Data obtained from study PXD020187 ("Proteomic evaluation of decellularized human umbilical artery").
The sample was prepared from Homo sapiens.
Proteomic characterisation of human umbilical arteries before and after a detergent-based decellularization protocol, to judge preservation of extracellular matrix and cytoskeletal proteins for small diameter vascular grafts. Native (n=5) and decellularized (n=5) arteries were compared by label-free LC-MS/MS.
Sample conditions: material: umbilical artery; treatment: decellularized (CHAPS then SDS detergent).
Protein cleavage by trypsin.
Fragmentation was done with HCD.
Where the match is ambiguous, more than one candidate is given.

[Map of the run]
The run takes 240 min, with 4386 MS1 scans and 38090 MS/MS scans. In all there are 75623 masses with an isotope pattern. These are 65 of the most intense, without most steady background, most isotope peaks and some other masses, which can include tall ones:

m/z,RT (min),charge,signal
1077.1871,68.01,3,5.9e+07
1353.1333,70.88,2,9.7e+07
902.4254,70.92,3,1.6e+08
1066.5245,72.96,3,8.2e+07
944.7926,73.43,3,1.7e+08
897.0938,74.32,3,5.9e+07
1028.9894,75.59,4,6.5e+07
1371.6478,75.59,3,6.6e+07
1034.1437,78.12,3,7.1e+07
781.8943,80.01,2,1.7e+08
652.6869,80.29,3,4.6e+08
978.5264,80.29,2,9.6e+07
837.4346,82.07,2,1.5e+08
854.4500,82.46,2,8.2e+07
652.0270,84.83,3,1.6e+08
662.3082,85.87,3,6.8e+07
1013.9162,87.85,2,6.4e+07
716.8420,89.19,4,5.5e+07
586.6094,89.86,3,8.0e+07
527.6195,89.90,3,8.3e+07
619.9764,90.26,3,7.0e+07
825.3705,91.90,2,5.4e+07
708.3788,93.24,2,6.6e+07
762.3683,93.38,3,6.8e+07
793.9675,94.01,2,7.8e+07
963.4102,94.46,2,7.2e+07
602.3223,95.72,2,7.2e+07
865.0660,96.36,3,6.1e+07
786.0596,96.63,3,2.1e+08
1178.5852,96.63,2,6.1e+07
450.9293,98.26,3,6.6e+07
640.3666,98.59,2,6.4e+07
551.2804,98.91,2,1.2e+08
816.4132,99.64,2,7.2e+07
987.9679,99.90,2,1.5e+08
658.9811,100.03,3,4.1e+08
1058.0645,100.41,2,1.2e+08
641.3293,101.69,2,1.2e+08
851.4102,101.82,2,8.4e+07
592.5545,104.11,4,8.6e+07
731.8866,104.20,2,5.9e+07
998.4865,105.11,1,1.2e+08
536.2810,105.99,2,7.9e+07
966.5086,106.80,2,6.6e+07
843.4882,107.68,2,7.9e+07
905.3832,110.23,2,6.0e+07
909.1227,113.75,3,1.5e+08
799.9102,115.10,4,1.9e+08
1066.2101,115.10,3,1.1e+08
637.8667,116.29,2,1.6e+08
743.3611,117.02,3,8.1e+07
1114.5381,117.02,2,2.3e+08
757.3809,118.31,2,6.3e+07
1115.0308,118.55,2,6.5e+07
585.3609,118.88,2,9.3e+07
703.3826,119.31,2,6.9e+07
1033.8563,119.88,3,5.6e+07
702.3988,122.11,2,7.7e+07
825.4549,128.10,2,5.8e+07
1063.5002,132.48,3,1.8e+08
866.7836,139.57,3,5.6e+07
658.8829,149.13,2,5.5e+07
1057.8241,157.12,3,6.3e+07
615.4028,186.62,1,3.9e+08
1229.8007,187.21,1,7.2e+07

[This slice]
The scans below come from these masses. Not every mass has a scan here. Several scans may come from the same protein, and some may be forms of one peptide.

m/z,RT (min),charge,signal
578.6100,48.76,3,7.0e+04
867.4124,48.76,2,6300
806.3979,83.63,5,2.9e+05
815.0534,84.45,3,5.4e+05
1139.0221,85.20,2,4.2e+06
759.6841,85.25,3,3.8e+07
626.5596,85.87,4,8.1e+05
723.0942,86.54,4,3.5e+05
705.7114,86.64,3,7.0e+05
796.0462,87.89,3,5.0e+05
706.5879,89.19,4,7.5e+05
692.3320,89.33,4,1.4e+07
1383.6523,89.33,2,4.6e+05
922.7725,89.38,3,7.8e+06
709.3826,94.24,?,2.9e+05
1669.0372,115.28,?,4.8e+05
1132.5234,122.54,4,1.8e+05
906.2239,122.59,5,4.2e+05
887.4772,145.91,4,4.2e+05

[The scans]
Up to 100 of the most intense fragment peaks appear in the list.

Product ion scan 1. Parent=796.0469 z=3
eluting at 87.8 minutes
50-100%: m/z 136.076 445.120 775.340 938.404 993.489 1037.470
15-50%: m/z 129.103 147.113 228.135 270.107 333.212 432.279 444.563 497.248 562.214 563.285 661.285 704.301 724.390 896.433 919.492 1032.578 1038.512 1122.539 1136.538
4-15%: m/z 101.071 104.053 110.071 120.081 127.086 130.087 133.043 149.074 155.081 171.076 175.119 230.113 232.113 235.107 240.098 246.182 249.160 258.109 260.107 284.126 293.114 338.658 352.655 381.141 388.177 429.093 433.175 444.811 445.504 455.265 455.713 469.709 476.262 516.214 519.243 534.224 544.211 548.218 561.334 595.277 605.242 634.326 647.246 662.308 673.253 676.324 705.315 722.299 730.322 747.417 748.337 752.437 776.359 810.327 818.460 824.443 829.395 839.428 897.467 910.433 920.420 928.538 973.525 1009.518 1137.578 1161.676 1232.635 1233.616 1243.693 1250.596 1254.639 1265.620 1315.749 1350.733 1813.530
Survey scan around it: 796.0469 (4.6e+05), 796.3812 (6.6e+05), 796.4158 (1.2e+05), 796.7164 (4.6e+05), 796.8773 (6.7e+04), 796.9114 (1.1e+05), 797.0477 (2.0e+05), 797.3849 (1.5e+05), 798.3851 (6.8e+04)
Candidate: KDGSC[Carbamidomethyl]GVAYVVQEPGDYEVSVK
Estimated confidence: 99%
From: Filamin-A (FLNA, P21333)
Explained peaks: 101.071: immonium Q, 127.086: int PG-CO, 129.103: y1-H2O, 130.087: y1-NH3, 133.043: immonium C(cam), 136.076: immonium Y, 147.113: y1, 155.081: int PG, 228.135: int VQ, 230.113: int QE-CO, 235.107: int AY, 240.098: int QE-H2O, 246.182: y2, 258.109: int QE, 270.107: int PGD, 284.126: b3-NH3, 293.114: int YE, 333.212: y3, 352.655: b7^2+, 388.177: b4, 432.279: y4, 433.175: int PGDY, 469.709: b9^2+, 497.248: y9^2+, 519.243: b10^2+, 548.218: b5, 561.334: y5, 562.214: int PGDYE, 605.242: b6, 661.285: int PGDYEV, 704.301: b7, 705.315: b7 13C, 724.390: y6, 775.340: b8, 839.428: y7, 896.433: y8, 938.404: b9, 993.489: y9, 1037.470: b10, 1122.539: y10, 1136.538: b11, 1250.596: y11

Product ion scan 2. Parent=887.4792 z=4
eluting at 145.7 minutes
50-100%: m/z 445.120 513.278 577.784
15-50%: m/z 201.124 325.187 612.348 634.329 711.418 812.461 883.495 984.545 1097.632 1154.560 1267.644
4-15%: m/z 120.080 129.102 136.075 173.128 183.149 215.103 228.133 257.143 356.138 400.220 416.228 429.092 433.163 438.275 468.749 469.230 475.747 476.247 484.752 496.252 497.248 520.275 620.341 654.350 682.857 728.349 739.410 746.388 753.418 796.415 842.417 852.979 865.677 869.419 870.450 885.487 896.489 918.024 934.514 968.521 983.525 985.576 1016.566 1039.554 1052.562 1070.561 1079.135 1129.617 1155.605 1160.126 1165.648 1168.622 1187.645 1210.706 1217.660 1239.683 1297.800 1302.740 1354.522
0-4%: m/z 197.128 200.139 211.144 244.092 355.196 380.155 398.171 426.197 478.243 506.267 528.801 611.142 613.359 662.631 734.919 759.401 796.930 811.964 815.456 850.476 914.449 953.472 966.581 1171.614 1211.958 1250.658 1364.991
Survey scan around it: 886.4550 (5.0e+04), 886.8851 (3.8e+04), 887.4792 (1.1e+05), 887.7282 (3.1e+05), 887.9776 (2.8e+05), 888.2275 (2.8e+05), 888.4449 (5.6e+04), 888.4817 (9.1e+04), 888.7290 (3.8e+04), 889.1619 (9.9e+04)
Candidate: MSHLK[Carbamidomethyl]VGSAADIPINISETDLSLLTATVVPPSGR
Estimated confidence: 90%
From: Filamin-A (FLNA, P21333)
Explained peaks: 173.128: int IS-CO, 183.149: int IP-CO, 197.128: int VP, 200.139: int IN-CO, 201.124: int IS, 211.144: int IP, 228.133: int IN, 257.143: y5^2+, 325.187: int PIN, 356.138: b3, 416.228: y4, 433.163: int SETD, 438.275: int IPIN, 469.230: b4, 475.747: b9-H2O^2+, 476.247: b9-NH3^2+, 484.752: b9^2+, 496.252: y5-NH3, 497.248: y5-NH3 13C, 513.278: y5, 520.275: b10^2+, 577.784: b11^2+, 612.348: y6, 613.359: y6 13C, 634.329: b12^2+, 654.350: b5, 682.857: b13^2+, 711.418: y7, 739.410: b14^2+, 753.418: b6, 796.415: b15^2+, 796.930: b15^2+ 13C, 812.461: y8, 852.979: b16^2+, 883.495: y9, 896.489: b17^2+, 968.521: b9, 984.545: y10, 1039.554: b10, 1097.632: y11, 1154.560: b11, 1210.706: y12, 1250.658: b12-NH3, 1267.644: b12

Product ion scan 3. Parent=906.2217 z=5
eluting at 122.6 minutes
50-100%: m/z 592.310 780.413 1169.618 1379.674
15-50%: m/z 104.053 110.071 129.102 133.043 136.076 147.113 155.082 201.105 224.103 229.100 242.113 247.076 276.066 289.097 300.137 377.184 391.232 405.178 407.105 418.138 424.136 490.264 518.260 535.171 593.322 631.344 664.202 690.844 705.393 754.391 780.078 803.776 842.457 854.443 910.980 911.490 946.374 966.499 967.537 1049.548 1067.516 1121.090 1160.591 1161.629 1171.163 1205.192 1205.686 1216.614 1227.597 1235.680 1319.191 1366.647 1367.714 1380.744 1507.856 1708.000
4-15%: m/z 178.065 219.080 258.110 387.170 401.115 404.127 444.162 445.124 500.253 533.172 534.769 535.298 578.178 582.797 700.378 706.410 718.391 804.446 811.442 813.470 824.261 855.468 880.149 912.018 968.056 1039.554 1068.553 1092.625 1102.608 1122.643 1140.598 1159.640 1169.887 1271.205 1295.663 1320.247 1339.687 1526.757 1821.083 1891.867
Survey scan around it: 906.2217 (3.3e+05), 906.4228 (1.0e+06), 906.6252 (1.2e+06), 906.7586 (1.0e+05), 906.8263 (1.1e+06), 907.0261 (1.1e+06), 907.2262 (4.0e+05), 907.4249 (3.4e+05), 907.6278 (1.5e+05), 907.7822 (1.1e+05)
Candidate: MDC[Carbamidomethyl]QEC[Carbamidomethyl]PEGYRVTYTPMAPGSYLISIKYGGPYHIGGSPFK
Estimated confidence: 99%
From: Filamin-A (FLNA, P21333)
Explained peaks: 104.053: immonium M, 110.071: immonium H, 129.102: y1-H2O, 133.043: immonium C(cam), 136.076: immonium Y, 147.113: y1, 219.080: a2, 224.103: int PGS-H2O, 242.113: int PGS, 247.076: b2, 300.137: int PMA, 391.232: y3, 404.127: int DC[Carbamidomethyl]Q, 405.178: int PGSY, 407.105: b3, 418.138: int C[Carbamidomethyl]QE, 444.162: int C[Carbamidomethyl]PEG, 518.260: y5-NH3, 533.172: int DC[Carbamidomethyl]QE, 535.171: b4, 535.298: y5, 578.178: int C[Carbamidomethyl]QEC[Carbamidomethyl], 592.310: y6, 593.322: y6 13C, 631.344: int PGSYLI, 664.202: b5, 705.393: y7, 754.391: y14^2+, 780.078: y22^3+, 780.413: y22^3+ 13C, 803.776: y23^3+, 842.457: y8, 854.443: y16^2+, 910.980: y17^2+, 911.490: y17^2+ 13C, 967.537: y18^2+, 1121.090: y21^2+, 1160.591: y22-H2O^2+, 1169.618: y22^2+, 1216.614: y12, 1319.191: y25^2+, 1379.674: y13

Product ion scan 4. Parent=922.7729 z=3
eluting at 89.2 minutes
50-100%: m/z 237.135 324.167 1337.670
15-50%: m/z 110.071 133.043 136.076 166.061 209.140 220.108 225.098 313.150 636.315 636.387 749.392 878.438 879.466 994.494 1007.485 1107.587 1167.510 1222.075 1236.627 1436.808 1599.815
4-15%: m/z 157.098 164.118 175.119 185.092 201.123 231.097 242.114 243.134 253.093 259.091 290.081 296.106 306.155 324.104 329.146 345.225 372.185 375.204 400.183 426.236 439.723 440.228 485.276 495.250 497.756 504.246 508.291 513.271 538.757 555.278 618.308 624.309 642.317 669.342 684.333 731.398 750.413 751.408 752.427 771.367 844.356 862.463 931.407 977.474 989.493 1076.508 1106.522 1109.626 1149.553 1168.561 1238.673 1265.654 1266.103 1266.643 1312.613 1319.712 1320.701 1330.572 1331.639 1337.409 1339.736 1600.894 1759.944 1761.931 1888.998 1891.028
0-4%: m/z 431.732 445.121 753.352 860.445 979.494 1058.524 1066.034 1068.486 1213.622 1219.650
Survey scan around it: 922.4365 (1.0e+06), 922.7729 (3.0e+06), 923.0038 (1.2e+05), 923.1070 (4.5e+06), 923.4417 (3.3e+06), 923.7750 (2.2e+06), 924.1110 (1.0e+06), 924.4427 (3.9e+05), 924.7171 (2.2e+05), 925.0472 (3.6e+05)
Candidate: VHSPSGALEEC[Carbamidomethyl]YVTEIDQDKYAVR
Estimated confidence: 99%
From: Filamin-A (FLNA, P21333)
Explained peaks: 110.071: immonium H, 133.043: immonium C(cam), 136.076: immonium Y, 157.098: int SP-CO, 175.119: y1, 185.092: int SP, 201.123: int VT, 209.140: a2, 225.098: int HS, 231.097: int TE, 237.135: b2, 242.114: int PSG, 243.134: int LE, 259.091: int EE, 290.081: int EC[Carbamidomethyl], 296.106: int C[Carbamidomethyl]Y-CO, 306.155: b3-H2O, 313.150: int PSGA, 324.104: int C[Carbamidomethyl]Y, 324.167: b3, 329.146: int SPSG, 345.225: y3, 372.185: int QDK, 375.204: b8^2+, 426.236: int PSGAL, 431.732: y7-NH3^2+, 439.723: b9^2+, 495.250: b10-H2O^2+, 497.756: y8^2+, 504.246: b10^2+, 508.291: y4, 555.278: int PSGALE, 618.308: b7-H2O, 636.315: b7, 636.387: y5, 669.342: y11^2+, 731.398: b8-H2O, 749.392: b8, 751.408: y6, 860.445: b9-H2O, 862.463: y7-NH3, 878.438: b9, 879.466: y7, 977.474: y8-NH3, 979.494: a10, 989.493: b10-H2O, 994.494: y8, 1007.485: b10, 1107.587: y9, 1167.510: b11, 1222.075: y21^2+, 1236.627: y10, 1330.572: b12, 1337.670: y11, 1599.815: y13

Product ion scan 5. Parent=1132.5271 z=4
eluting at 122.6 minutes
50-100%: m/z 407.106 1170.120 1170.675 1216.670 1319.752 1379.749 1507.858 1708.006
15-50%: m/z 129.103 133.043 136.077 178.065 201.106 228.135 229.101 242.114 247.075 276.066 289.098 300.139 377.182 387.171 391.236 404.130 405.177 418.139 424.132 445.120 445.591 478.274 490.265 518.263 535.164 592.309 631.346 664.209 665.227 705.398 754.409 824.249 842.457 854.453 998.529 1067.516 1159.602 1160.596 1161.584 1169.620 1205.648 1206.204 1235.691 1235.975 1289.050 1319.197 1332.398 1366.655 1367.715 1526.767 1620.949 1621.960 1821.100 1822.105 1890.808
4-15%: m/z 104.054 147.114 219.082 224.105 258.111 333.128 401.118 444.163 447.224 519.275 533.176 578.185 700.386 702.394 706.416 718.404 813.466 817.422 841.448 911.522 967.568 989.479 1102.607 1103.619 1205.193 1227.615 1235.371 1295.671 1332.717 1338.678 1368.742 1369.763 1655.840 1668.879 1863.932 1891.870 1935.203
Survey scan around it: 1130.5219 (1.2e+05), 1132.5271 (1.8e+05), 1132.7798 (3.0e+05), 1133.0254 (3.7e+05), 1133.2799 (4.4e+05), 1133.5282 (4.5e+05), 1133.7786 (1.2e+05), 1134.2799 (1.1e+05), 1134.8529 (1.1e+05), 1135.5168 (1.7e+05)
Same neutral mass as scan 3, at another charge and at about the same time. The peaks in common include scan 3's y3, y6, y7, y8, y14^2+, y16^2+, y22^2+ and y25^2+.
Candidate: MDC[Carbamidomethyl]QEC[Carbamidomethyl]PEGYRVTYTPMAPGSYLISIKYGGPYHIGGSPFK
Estimated confidence: 90%
From: Filamin-A (FLNA, P21333)
Explained peaks: 104.054: immonium M, 129.103: y1-H2O, 133.043: immonium C(cam), 136.077: immonium Y, 147.114: y1, 219.082: a2, 224.105: int PGS-H2O, 228.135: int IGG, 242.114: int PGS, 247.075: b2, 300.139: int PMA, 391.236: y3, 404.130: int DC[Carbamidomethyl]Q, 405.177: int PGSY, 407.106: b3, 418.139: int C[Carbamidomethyl]QE, 444.163: int C[Carbamidomethyl]PEG, 478.274: y4, 518.263: y5-NH3, 519.275: y5-NH3 13C, 533.176: int DC[Carbamidomethyl]QE, 535.164: b4, 592.309: y6, 631.346: int PGSYLI, 664.209: b5, 705.398: y7, 754.409: y14^2+, 824.249: b6, 842.457: y8, 854.453: y16^2+, 967.568: y18^2+, 1102.607: y10, 1103.619: y10 13C, 1159.602: y11, 1160.596: y22-H2O^2+, 1169.620: y22^2+, 1170.120: y22^2+ 13C, 1289.050: b22-NH3^2+, 1319.197: y25^2+, 1369.763: y26^2+, 1890.808: b15

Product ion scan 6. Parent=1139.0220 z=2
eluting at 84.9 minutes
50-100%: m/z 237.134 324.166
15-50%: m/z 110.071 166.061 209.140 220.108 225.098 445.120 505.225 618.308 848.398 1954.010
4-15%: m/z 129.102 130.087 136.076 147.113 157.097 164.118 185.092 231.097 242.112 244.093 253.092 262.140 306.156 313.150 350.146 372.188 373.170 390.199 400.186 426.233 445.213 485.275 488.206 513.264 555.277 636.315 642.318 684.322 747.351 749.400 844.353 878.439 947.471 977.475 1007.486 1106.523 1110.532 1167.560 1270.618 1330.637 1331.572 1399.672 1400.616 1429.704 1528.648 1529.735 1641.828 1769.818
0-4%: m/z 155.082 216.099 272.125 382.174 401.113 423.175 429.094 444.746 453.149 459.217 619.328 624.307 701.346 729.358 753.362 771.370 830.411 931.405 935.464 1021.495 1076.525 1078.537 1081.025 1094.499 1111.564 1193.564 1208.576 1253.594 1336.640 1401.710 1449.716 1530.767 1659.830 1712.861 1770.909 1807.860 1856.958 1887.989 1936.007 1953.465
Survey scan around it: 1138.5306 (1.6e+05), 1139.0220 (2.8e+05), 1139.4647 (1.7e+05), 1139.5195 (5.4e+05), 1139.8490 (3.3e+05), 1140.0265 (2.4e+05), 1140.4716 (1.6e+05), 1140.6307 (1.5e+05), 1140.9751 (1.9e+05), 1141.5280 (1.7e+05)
Relative to scan 4, this peptide measures about 489.27 Da lighter. Shared peaks include scan 4's b2, b3, b7, b8, b9 and b10. Moved by the same mass: that scan's y6 to 262.140 (y2 here), y7 to 390.199 (y3 here), y8 to 505.225 (y4 here), y9 to 618.308 (y5 here), y10 to 747.351 (y6 here).
Candidate: VHSPSGALEEC[Carbamidomethyl]YVTEIDQDK
Estimated confidence: 99%
From: Filamin-A (FLNA, P21333)
Explained peaks: 110.071: immonium H, 129.102: y1-H2O, 130.087: y1-NH3, 136.076: immonium Y, 147.113: y1, 157.097: int SP-CO, 185.092: int SP, 209.140: a2, 216.099: int SGA, 225.098: int HS, 231.097: int TE, 237.134: b2, 242.112: int PSG, 244.093: int DQ, 262.140: y2, 272.125: int SPS, 306.156: b3-H2O, 313.150: int PSGA, 324.166: b3, 372.188: y3-H2O, 373.170: y3-NH3, 390.199: y3, 423.175: int C[Carbamidomethyl]YV, 426.233: int PSGAL, 453.149: int EC[Carbamidomethyl]Y, 488.206: y4-NH3, 505.225: y4, 555.277: int PSGALE, 618.308: y5, 636.315: b7, 747.351: y6, 749.400: b8, 848.398: y7, 878.439: b9, 947.471: y8, 1007.486: b10, 1110.532: y9, 1528.648: y12

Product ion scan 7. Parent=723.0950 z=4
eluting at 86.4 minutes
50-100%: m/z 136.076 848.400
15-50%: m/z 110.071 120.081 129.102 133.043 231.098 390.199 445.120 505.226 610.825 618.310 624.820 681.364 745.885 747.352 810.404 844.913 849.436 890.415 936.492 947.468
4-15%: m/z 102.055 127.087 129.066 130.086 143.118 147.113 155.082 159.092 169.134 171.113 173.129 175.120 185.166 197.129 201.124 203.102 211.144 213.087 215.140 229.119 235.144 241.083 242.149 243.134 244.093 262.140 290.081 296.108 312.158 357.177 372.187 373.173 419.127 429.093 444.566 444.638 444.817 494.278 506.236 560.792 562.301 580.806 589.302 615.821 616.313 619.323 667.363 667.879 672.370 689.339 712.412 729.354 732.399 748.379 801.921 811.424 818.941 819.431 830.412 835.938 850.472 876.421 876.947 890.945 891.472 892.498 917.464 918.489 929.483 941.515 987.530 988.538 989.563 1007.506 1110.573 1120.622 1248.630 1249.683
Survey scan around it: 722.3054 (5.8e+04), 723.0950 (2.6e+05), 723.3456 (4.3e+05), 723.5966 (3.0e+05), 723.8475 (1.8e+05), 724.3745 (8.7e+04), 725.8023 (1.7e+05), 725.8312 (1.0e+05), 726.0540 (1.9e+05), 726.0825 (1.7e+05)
Compared with scan 6, the neutral mass is about 612.32 Da heavier. Recurring here: scan 6's y1, y2, y3, y4, y5, y6, y7 and y8. Moved by the same mass: scan 6's b3 to 936.492 (b9 here), b7 to 1248.630 (b13 here).
Candidate: GAIDAK[Carbamidomethyl]VHSPSGALEEC[Carbamidomethyl]YVTEIDQDK
Estimated confidence: 65%
Next best: none of these [35%]
From: Filamin-A (FLNA, P21333), if the peptide is right
Explained peaks: 102.055: immonium E, 110.071: immonium H, 129.066: b2, 129.102: y1-H2O, 130.086: y1-NH3, 133.043: immonium C(cam), 136.076: immonium Y, 147.113: y1, 173.129: int VT-CO, 201.124: int VT, 203.102: int TE-CO, 213.087: int TE-H2O, 215.140: int LE-CO, 229.119: int ID, 231.098: int TE, 242.149: b3, 243.134: int LE, 244.093: int DQ, 262.140: y2, 290.081: int EC[Carbamidomethyl], 357.177: b4, 372.187: y3-H2O, 373.173: y3-NH3, 390.199: y3, 419.127: int EEC[Carbamidomethyl], 505.226: y4, 506.236: y4 13C, 560.792: b11^2+, 589.302: b12^2+, 615.821: b13-H2O^2+, 616.313: b13-NH3^2+, 618.310: y5, 619.323: y5 13C, 624.820: b13^2+, 681.364: b14^2+, 745.885: b15^2+, 747.352: y6, 810.404: b16^2+, 848.400: y7, 890.415: b17^2+, 918.489: b9-H2O, 936.492: b9, 947.468: y8, 1248.630: b13

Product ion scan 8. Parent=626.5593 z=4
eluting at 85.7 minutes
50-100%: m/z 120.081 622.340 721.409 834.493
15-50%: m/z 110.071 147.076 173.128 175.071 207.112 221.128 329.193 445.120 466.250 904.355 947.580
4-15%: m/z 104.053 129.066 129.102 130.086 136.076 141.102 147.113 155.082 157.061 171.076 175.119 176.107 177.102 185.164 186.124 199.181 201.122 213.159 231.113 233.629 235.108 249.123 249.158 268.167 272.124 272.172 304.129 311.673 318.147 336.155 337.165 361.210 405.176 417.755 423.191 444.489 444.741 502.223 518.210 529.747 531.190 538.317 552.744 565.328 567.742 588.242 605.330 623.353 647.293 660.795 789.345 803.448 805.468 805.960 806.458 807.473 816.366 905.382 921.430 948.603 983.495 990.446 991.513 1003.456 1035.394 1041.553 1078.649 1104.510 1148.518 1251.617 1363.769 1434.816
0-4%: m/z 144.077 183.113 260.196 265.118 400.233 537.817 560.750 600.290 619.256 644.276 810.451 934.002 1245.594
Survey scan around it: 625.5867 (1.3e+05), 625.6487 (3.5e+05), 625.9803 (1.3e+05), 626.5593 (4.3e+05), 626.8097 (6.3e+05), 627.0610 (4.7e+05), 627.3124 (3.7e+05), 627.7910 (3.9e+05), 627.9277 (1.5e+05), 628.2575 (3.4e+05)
Candidate: SSFTVDC[Carbamidomethyl]SK[Carbamidomethyl]AGNNMLLVGVHGPR
Estimated confidence: 70%
Next best: none of these [30%]
From: Filamin-A (FLNA, P21333), if the peptide is right
Explained peaks: 104.053: immonium M, 110.071: immonium H, 120.081: immonium F, 129.066: int AG, 147.076: a2, 155.082: int GP, 157.061: b2-H2O, 173.128: int TV-CO, 175.071: b2, 175.119: y1, 183.113: int TV-H2O, 185.164: int LV-CO, 201.122: int TV, 207.112: int SF-CO, 213.159: int LV, 221.128: int FT-CO, 231.113: int FT-H2O, 233.629: y4^2+, 235.108: int SF, 249.123: int FT, 272.172: y2, 304.129: b3-H2O, 311.673: y6^2+, 318.147: int SFT-H2O, 329.193: y3, 336.155: int SFT, 361.210: y7^2+, 405.176: b4-H2O, 417.755: y8^2+, 423.191: b4, 466.250: y4, 565.328: y5, 605.330: y6-NH3, 619.256: b6-H2O, 622.340: y6, 623.353: y6 13C, 647.293: b12-H2O^2+, 721.409: y7, 810.451: y15^2+, 834.493: y8, 934.002: y17^2+, 947.580: y9, 991.513: y18^2+, 1078.649: y10, 1363.769: y13

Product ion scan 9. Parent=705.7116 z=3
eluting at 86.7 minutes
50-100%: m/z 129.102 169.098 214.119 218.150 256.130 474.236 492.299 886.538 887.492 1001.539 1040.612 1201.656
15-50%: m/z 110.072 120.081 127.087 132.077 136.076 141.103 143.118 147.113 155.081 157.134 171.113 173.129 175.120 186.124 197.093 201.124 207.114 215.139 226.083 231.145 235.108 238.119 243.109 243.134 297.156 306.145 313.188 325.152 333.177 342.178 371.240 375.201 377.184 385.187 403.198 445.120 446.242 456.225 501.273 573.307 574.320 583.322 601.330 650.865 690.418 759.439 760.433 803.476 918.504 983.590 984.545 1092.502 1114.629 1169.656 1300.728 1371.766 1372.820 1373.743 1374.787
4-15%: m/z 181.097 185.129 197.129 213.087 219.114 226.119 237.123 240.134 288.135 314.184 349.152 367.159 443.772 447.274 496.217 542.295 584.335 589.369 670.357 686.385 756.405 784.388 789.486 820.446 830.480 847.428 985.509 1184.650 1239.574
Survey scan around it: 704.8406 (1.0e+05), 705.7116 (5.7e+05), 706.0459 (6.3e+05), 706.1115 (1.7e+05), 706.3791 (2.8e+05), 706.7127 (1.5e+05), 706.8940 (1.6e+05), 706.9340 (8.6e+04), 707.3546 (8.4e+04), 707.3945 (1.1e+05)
Candidate: VNQPASFAVSLNGAK[Carbamidomethyl]GAIDAK
Estimated confidence: 75%
Next best: none of these [25%]
From: Filamin-A (FLNA, P21333), if the peptide is right
Explained peaks: 120.081: immonium F, 129.102: y1-H2O, 147.113: y1, 186.124: a2, 197.093: b2-NH3, 201.124: y2-NH3, 214.119: b2, 218.150: y2, 238.119: int PAS-H2O, 243.109: int NGA, 256.130: int PAS, 288.135: int ASF-H2O, 297.156: int QPA, 306.145: int ASF, 314.184: a3, 325.152: b3-NH3, 333.177: y3, 342.178: b3, 377.184: int ASFA, 403.198: int PASF, 474.236: int PASFA, 501.273: y10^2+, 573.307: int PASFAV, 574.320: y6, 601.330: y12^2+, 650.865: y13^2+, 686.385: y14^2+, 759.439: y7, 760.433: y7 13C, 830.480: y8, 887.492: y9, 1201.656: y12, 1300.728: y13, 1371.766: y14

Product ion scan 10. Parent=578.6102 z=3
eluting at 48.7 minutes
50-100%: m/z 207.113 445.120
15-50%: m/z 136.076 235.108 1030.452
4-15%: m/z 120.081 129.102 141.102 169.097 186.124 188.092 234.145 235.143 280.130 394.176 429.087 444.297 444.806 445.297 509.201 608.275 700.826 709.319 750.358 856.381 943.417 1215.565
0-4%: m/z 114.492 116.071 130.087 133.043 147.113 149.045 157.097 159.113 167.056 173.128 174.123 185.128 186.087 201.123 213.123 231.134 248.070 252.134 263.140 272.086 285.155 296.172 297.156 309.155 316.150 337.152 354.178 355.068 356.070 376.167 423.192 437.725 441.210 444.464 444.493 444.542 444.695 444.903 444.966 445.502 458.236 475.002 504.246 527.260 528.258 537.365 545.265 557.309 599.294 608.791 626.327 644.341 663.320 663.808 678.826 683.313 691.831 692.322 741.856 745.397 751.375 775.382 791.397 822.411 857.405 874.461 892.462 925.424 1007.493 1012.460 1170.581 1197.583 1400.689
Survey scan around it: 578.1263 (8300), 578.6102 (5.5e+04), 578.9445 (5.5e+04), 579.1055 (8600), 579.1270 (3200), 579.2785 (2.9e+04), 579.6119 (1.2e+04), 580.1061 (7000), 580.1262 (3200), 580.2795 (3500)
Candidate: AYVGQK[Carbamidomethyl]SSFTVDC[Carbamidomethyl]SK
Estimated confidence: 90%
From: Filamin-A (FLNA, P21333)
Explained peaks: 120.081: immonium F, 129.102: y1-H2O, 130.087: y1-NH3, 133.043: immonium C(cam), 136.076: immonium Y, 147.113: y1, 157.097: int VG, 173.128: int TV-CO, 186.087: int GQ, 201.123: int TV, 207.113: a2, 234.145: y2, 235.108: b2, 235.143: int YV-CO, 248.070: int C[Carbamidomethyl]S, 263.140: int YV, 285.155: int VGQ, 316.150: int TVD, 376.167: y3-H2O, 394.176: y3, 423.192: int SSFT, 458.236: int GQK[Carbamidomethyl]S, 504.246: b9-H2O^2+, 509.201: y4, 608.275: y5, 663.808: y11-NH3^2+, 700.826: y12^2+, 709.319: y6, 750.358: y13^2+, 791.397: b7, 856.381: y7, 943.417: y8, 1007.493: b9-H2O, 1030.452: y9, 1215.565: y10

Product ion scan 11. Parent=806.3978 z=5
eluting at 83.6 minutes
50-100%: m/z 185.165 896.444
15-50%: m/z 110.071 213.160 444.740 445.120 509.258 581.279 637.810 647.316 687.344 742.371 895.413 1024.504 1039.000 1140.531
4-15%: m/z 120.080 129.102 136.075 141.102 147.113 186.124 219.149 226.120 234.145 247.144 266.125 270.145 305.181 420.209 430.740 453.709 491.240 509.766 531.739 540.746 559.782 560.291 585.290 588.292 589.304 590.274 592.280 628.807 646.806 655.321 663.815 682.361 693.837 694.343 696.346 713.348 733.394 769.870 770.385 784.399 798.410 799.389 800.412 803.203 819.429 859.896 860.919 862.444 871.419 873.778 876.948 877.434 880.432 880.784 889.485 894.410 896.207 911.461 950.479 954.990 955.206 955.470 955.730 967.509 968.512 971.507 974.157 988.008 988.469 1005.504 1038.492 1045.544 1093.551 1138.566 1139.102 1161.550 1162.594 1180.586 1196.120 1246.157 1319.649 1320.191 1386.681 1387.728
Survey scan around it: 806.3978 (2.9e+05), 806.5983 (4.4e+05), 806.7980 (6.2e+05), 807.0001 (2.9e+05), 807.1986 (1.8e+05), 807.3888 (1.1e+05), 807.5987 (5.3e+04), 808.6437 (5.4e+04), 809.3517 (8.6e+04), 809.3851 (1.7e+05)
Candidate: LVSNHSLHETSSVFVDSLTK[Carbamidomethyl]ATC[Carbamidomethyl]APQHGAPGPGPADASK
Estimated confidence: 70%
Next best: none of these [30%]
From: Filamin-A (FLNA, P21333), if the peptide is right
Explained peaks: 110.071: immonium H, 120.080: immonium F, 129.102: y1-H2O, 147.113: y1, 185.165: a2, 213.160: b2, 219.149: int VF-CO, 226.120: int PQ, 234.145: y2, 247.144: int VF, 266.125: int QH, 305.181: y3, 420.209: y4, 444.740: b8^2+, 491.240: y5, 509.258: b9^2+, 509.766: b9^2+ 13C, 559.782: b10^2+, 560.291: b10^2+ 13C, 581.279: y13^2+, 588.292: y6, 589.304: y6 13C, 637.810: b12-H2O^2+, 646.806: b12^2+, 647.316: b12^2+ 13C, 687.344: b13-H2O^2+, 693.837: y15^2+, 694.343: y15^2+ 13C, 696.346: b13^2+, 733.394: b7-H2O, 742.371: y8, 769.870: b14^2+, 799.389: y9, 819.429: b15^2+, 859.896: y18^2+, 871.419: b8-NH3, 876.948: b16^2+, 895.413: y19^2+, 896.444: y10, 911.461: b17-H2O^2+, 950.479: y11-NH3, 1024.504: y12, 1038.492: y21^2+, 1039.000: y21^2+ 13C, 1138.566: y23^2+, 1161.550: y13, 1386.681: y15

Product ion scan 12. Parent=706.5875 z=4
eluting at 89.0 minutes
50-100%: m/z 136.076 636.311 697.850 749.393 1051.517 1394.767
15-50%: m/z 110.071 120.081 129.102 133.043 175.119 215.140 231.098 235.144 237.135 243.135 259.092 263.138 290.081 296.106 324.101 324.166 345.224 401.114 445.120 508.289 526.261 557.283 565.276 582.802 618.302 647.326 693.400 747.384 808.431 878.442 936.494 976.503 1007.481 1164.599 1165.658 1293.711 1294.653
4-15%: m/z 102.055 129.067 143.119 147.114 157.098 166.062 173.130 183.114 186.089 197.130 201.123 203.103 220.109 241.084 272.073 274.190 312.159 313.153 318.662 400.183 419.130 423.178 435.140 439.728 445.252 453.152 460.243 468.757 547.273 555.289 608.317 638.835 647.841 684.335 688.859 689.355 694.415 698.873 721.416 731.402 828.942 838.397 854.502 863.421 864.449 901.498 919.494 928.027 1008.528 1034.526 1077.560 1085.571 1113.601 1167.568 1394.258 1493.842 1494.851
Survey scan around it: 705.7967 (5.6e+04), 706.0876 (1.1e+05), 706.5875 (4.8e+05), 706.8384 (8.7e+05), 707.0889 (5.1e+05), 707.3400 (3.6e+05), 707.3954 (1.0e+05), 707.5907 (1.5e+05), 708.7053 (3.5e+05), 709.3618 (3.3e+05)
Compared with scan 4, the neutral mass is about 57.02 Da heavier. The peaks in common include that scan's b7, b8, b9, b9^2+, b10, y1, y3 and y4. Moved by the same mass, divided by the ion's charge: that scan's y5 to 693.400, y6 to 808.431, y7 to 936.494, y8 to 1051.517, y8^2+ to 526.261.
Candidate: VHSPSGALEEC[Carbamidomethyl]YVTEIDQDK[Carbamidomethyl]YAVR
Estimated confidence: 75%
Next best: none of these [25%]
From: Filamin-A (FLNA, P21333), if the peptide is right
Explained peaks: 102.055: immonium E, 110.071: immonium H, 129.067: int GA, 133.043: immonium C(cam), 136.076: immonium Y, 173.130: int VT-CO, 175.119: y1, 183.114: int VT-H2O, 201.123: int VT, 203.103: int TE-CO, 215.140: int LE-CO, 231.098: int TE, 235.144: int YV-CO, 237.135: b2, 241.084: int EE-H2O, 243.135: int LE, 259.092: int EE, 263.138: int YV, 272.073: int EC[Carbamidomethyl]-H2O, 274.190: y2, 290.081: int EC[Carbamidomethyl], 296.106: int C[Carbamidomethyl]Y-CO, 313.153: int PSGA, 318.662: b7^2+, 324.101: int C[Carbamidomethyl]Y, 324.166: b3, 345.224: y3, 401.114: int EEC[Carbamidomethyl]-H2O, 419.130: int EEC[Carbamidomethyl], 439.728: b9^2+, 460.243: y7-NH3^2+, 468.757: y7^2+, 508.289: y4, 526.261: y8^2+, 565.276: b6, 582.802: y9^2+, 608.317: a7, 618.302: b7-H2O, 636.311: b7, 647.326: y10^2+, 693.400: y5, 694.415: y5 13C, 697.850: y11^2+, 747.384: y12^2+, 749.393: b8, 808.431: y6, 878.442: b9, 936.494: y7, 1007.481: b10, 1051.517: y8, 1164.599: y9

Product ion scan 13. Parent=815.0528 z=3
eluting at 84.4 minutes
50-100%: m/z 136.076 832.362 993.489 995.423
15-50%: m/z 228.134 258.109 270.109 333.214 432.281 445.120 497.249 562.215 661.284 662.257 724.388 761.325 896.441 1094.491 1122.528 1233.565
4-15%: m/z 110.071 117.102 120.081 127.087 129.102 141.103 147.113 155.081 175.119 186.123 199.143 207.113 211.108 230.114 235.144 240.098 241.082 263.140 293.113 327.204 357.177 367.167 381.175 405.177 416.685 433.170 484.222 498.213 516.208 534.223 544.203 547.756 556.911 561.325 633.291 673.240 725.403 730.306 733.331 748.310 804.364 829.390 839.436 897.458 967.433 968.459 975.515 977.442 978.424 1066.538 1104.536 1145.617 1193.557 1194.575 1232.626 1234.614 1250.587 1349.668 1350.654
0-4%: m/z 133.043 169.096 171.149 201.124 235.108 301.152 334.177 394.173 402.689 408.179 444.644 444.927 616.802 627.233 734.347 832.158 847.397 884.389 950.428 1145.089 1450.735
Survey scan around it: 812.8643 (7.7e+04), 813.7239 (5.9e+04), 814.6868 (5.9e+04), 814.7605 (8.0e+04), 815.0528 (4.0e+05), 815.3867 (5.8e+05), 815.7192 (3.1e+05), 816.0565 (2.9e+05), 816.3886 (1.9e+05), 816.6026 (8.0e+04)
Against scan 1, this peptide measures about 57.02 Da heavier. Shared peaks include that scan's y4, y5, y6, y8, y9, y9^2+, y10 and y11. Shifted by that mass, divided by the ion's charge: that scan's b6 to 662.257, b7 to 761.325, b8 to 832.362, b9 to 995.423, b9^2+ to 498.213.
Candidate: K[Carbamidomethyl]DGSC[Carbamidomethyl]GVAYVVQEPGDYEVSVK
Estimated confidence: 75%
Next best: none of these [25%]
From: Filamin-A (FLNA, P21333), if the peptide is right
Explained peaks: 127.087: int PG-CO, 129.102: y1-H2O, 133.043: immonium C(cam), 136.076: immonium Y, 147.113: y1, 155.081: int PG, 171.149: int VV-CO, 199.143: int VV, 207.113: int AY-CO, 228.134: int VQ, 230.114: int QE-CO, 235.108: int AY, 235.144: int YV-CO, 240.098: int QE-H2O, 258.109: int QE, 263.140: int YV, 270.109: int PGD, 293.113: int YE, 301.152: b2, 327.204: int VVQ, 333.214: y3, 334.177: int VAY, 357.177: int VQE, 408.179: b8-NH3^2+, 416.685: b8^2+, 432.281: y4, 433.170: int PGDY, 497.249: y9^2+, 498.213: b9^2+, 547.756: b10^2+, 561.325: y5, 562.215: int PGDYE, 616.802: y11-H2O^2+, 661.284: int PGDYEV, 662.257: b6, 724.388: y6, 725.403: y6 13C, 733.331: a7, 734.347: a7 13C, 761.325: b7, 804.364: a8, 832.362: b8, 896.441: y8, 897.458: y8 13C, 967.433: a9, 993.489: y9, 995.423: b9, 1094.491: b10, 1104.536: y10-H2O, 1122.528: y10, 1193.557: b11, 1194.575: b11 13C, 1233.565: y11-NH3, 1250.587: y11, 1349.668: y12, 1350.654: y12 13C

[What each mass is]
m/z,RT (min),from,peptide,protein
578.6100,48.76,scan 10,AYVGQK[Carbamidomethyl]SSFTVDC[Carbamidomethyl]SK,FLNA
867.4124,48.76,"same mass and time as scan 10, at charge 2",AYVGQK[Carbamidomethyl]SSFTVDC[Carbamidomethyl]SK,FLNA
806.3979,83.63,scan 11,LVSNHSLHETSSVFVDSLTK[Carbamidomethyl]ATC[Carbamidomethyl]APQHGAPGPGPADASK (uncertain),"FLNA, if the peptide is right"
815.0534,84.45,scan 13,K[Carbamidomethyl]DGSC[Carbamidomethyl]GVAYVVQEPGDYEVSVK (uncertain),"FLNA, if the peptide is right"
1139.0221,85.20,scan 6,VHSPSGALEEC[Carbamidomethyl]YVTEIDQDK,FLNA
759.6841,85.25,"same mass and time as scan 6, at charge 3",VHSPSGALEEC[Carbamidomethyl]YVTEIDQDK,FLNA
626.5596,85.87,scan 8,SSFTVDC[Carbamidomethyl]SK[Carbamidomethyl]AGNNMLLVGVHGPR (uncertain),"FLNA, if the peptide is right"
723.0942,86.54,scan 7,GAIDAK[Carbamidomethyl]VHSPSGALEEC[Carbamidomethyl]YVTEIDQDK (uncertain),"FLNA, if the peptide is right"
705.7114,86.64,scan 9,VNQPASFAVSLNGAK[Carbamidomethyl]GAIDAK (uncertain),"FLNA, if the peptide is right"
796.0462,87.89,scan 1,KDGSC[Carbamidomethyl]GVAYVVQEPGDYEVSVK,FLNA
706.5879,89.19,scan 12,VHSPSGALEEC[Carbamidomethyl]YVTEIDQDK[Carbamidomethyl]YAVR (uncertain),"FLNA, if the peptide is right"
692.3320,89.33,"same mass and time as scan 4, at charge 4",VHSPSGALEEC[Carbamidomethyl]YVTEIDQDKYAVR,FLNA
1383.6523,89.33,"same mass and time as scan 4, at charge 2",VHSPSGALEEC[Carbamidomethyl]YVTEIDQDKYAVR,FLNA
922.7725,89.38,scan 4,VHSPSGALEEC[Carbamidomethyl]YVTEIDQDKYAVR,FLNA
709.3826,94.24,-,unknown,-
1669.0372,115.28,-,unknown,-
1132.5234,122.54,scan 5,MDC[Carbamidomethyl]QEC[Carbamidomethyl]PEGYRVTYTPMAPGSYLISIKYGGPYHIGGSPFK,FLNA
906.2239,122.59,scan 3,MDC[Carbamidomethyl]QEC[Carbamidomethyl]PEGYRVTYTPMAPGSYLISIKYGGPYHIGGSPFK,FLNA
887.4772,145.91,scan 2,MSHLK[Carbamidomethyl]VGSAADIPINISETDLSLLTATVVPPSGR,FLNA

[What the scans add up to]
- Scans 1, 2, 3, 4, 5, 6 and 10: 6 peptides of Filamin-A (FLNA, P21333). These scans cover residues 1960-1993, 2289-2310, 2368-2391, 2474-2513 and 2570-2584 of its 2647 residues. Scans 7, 8, 9, 11, 12 and 13 may belong here too.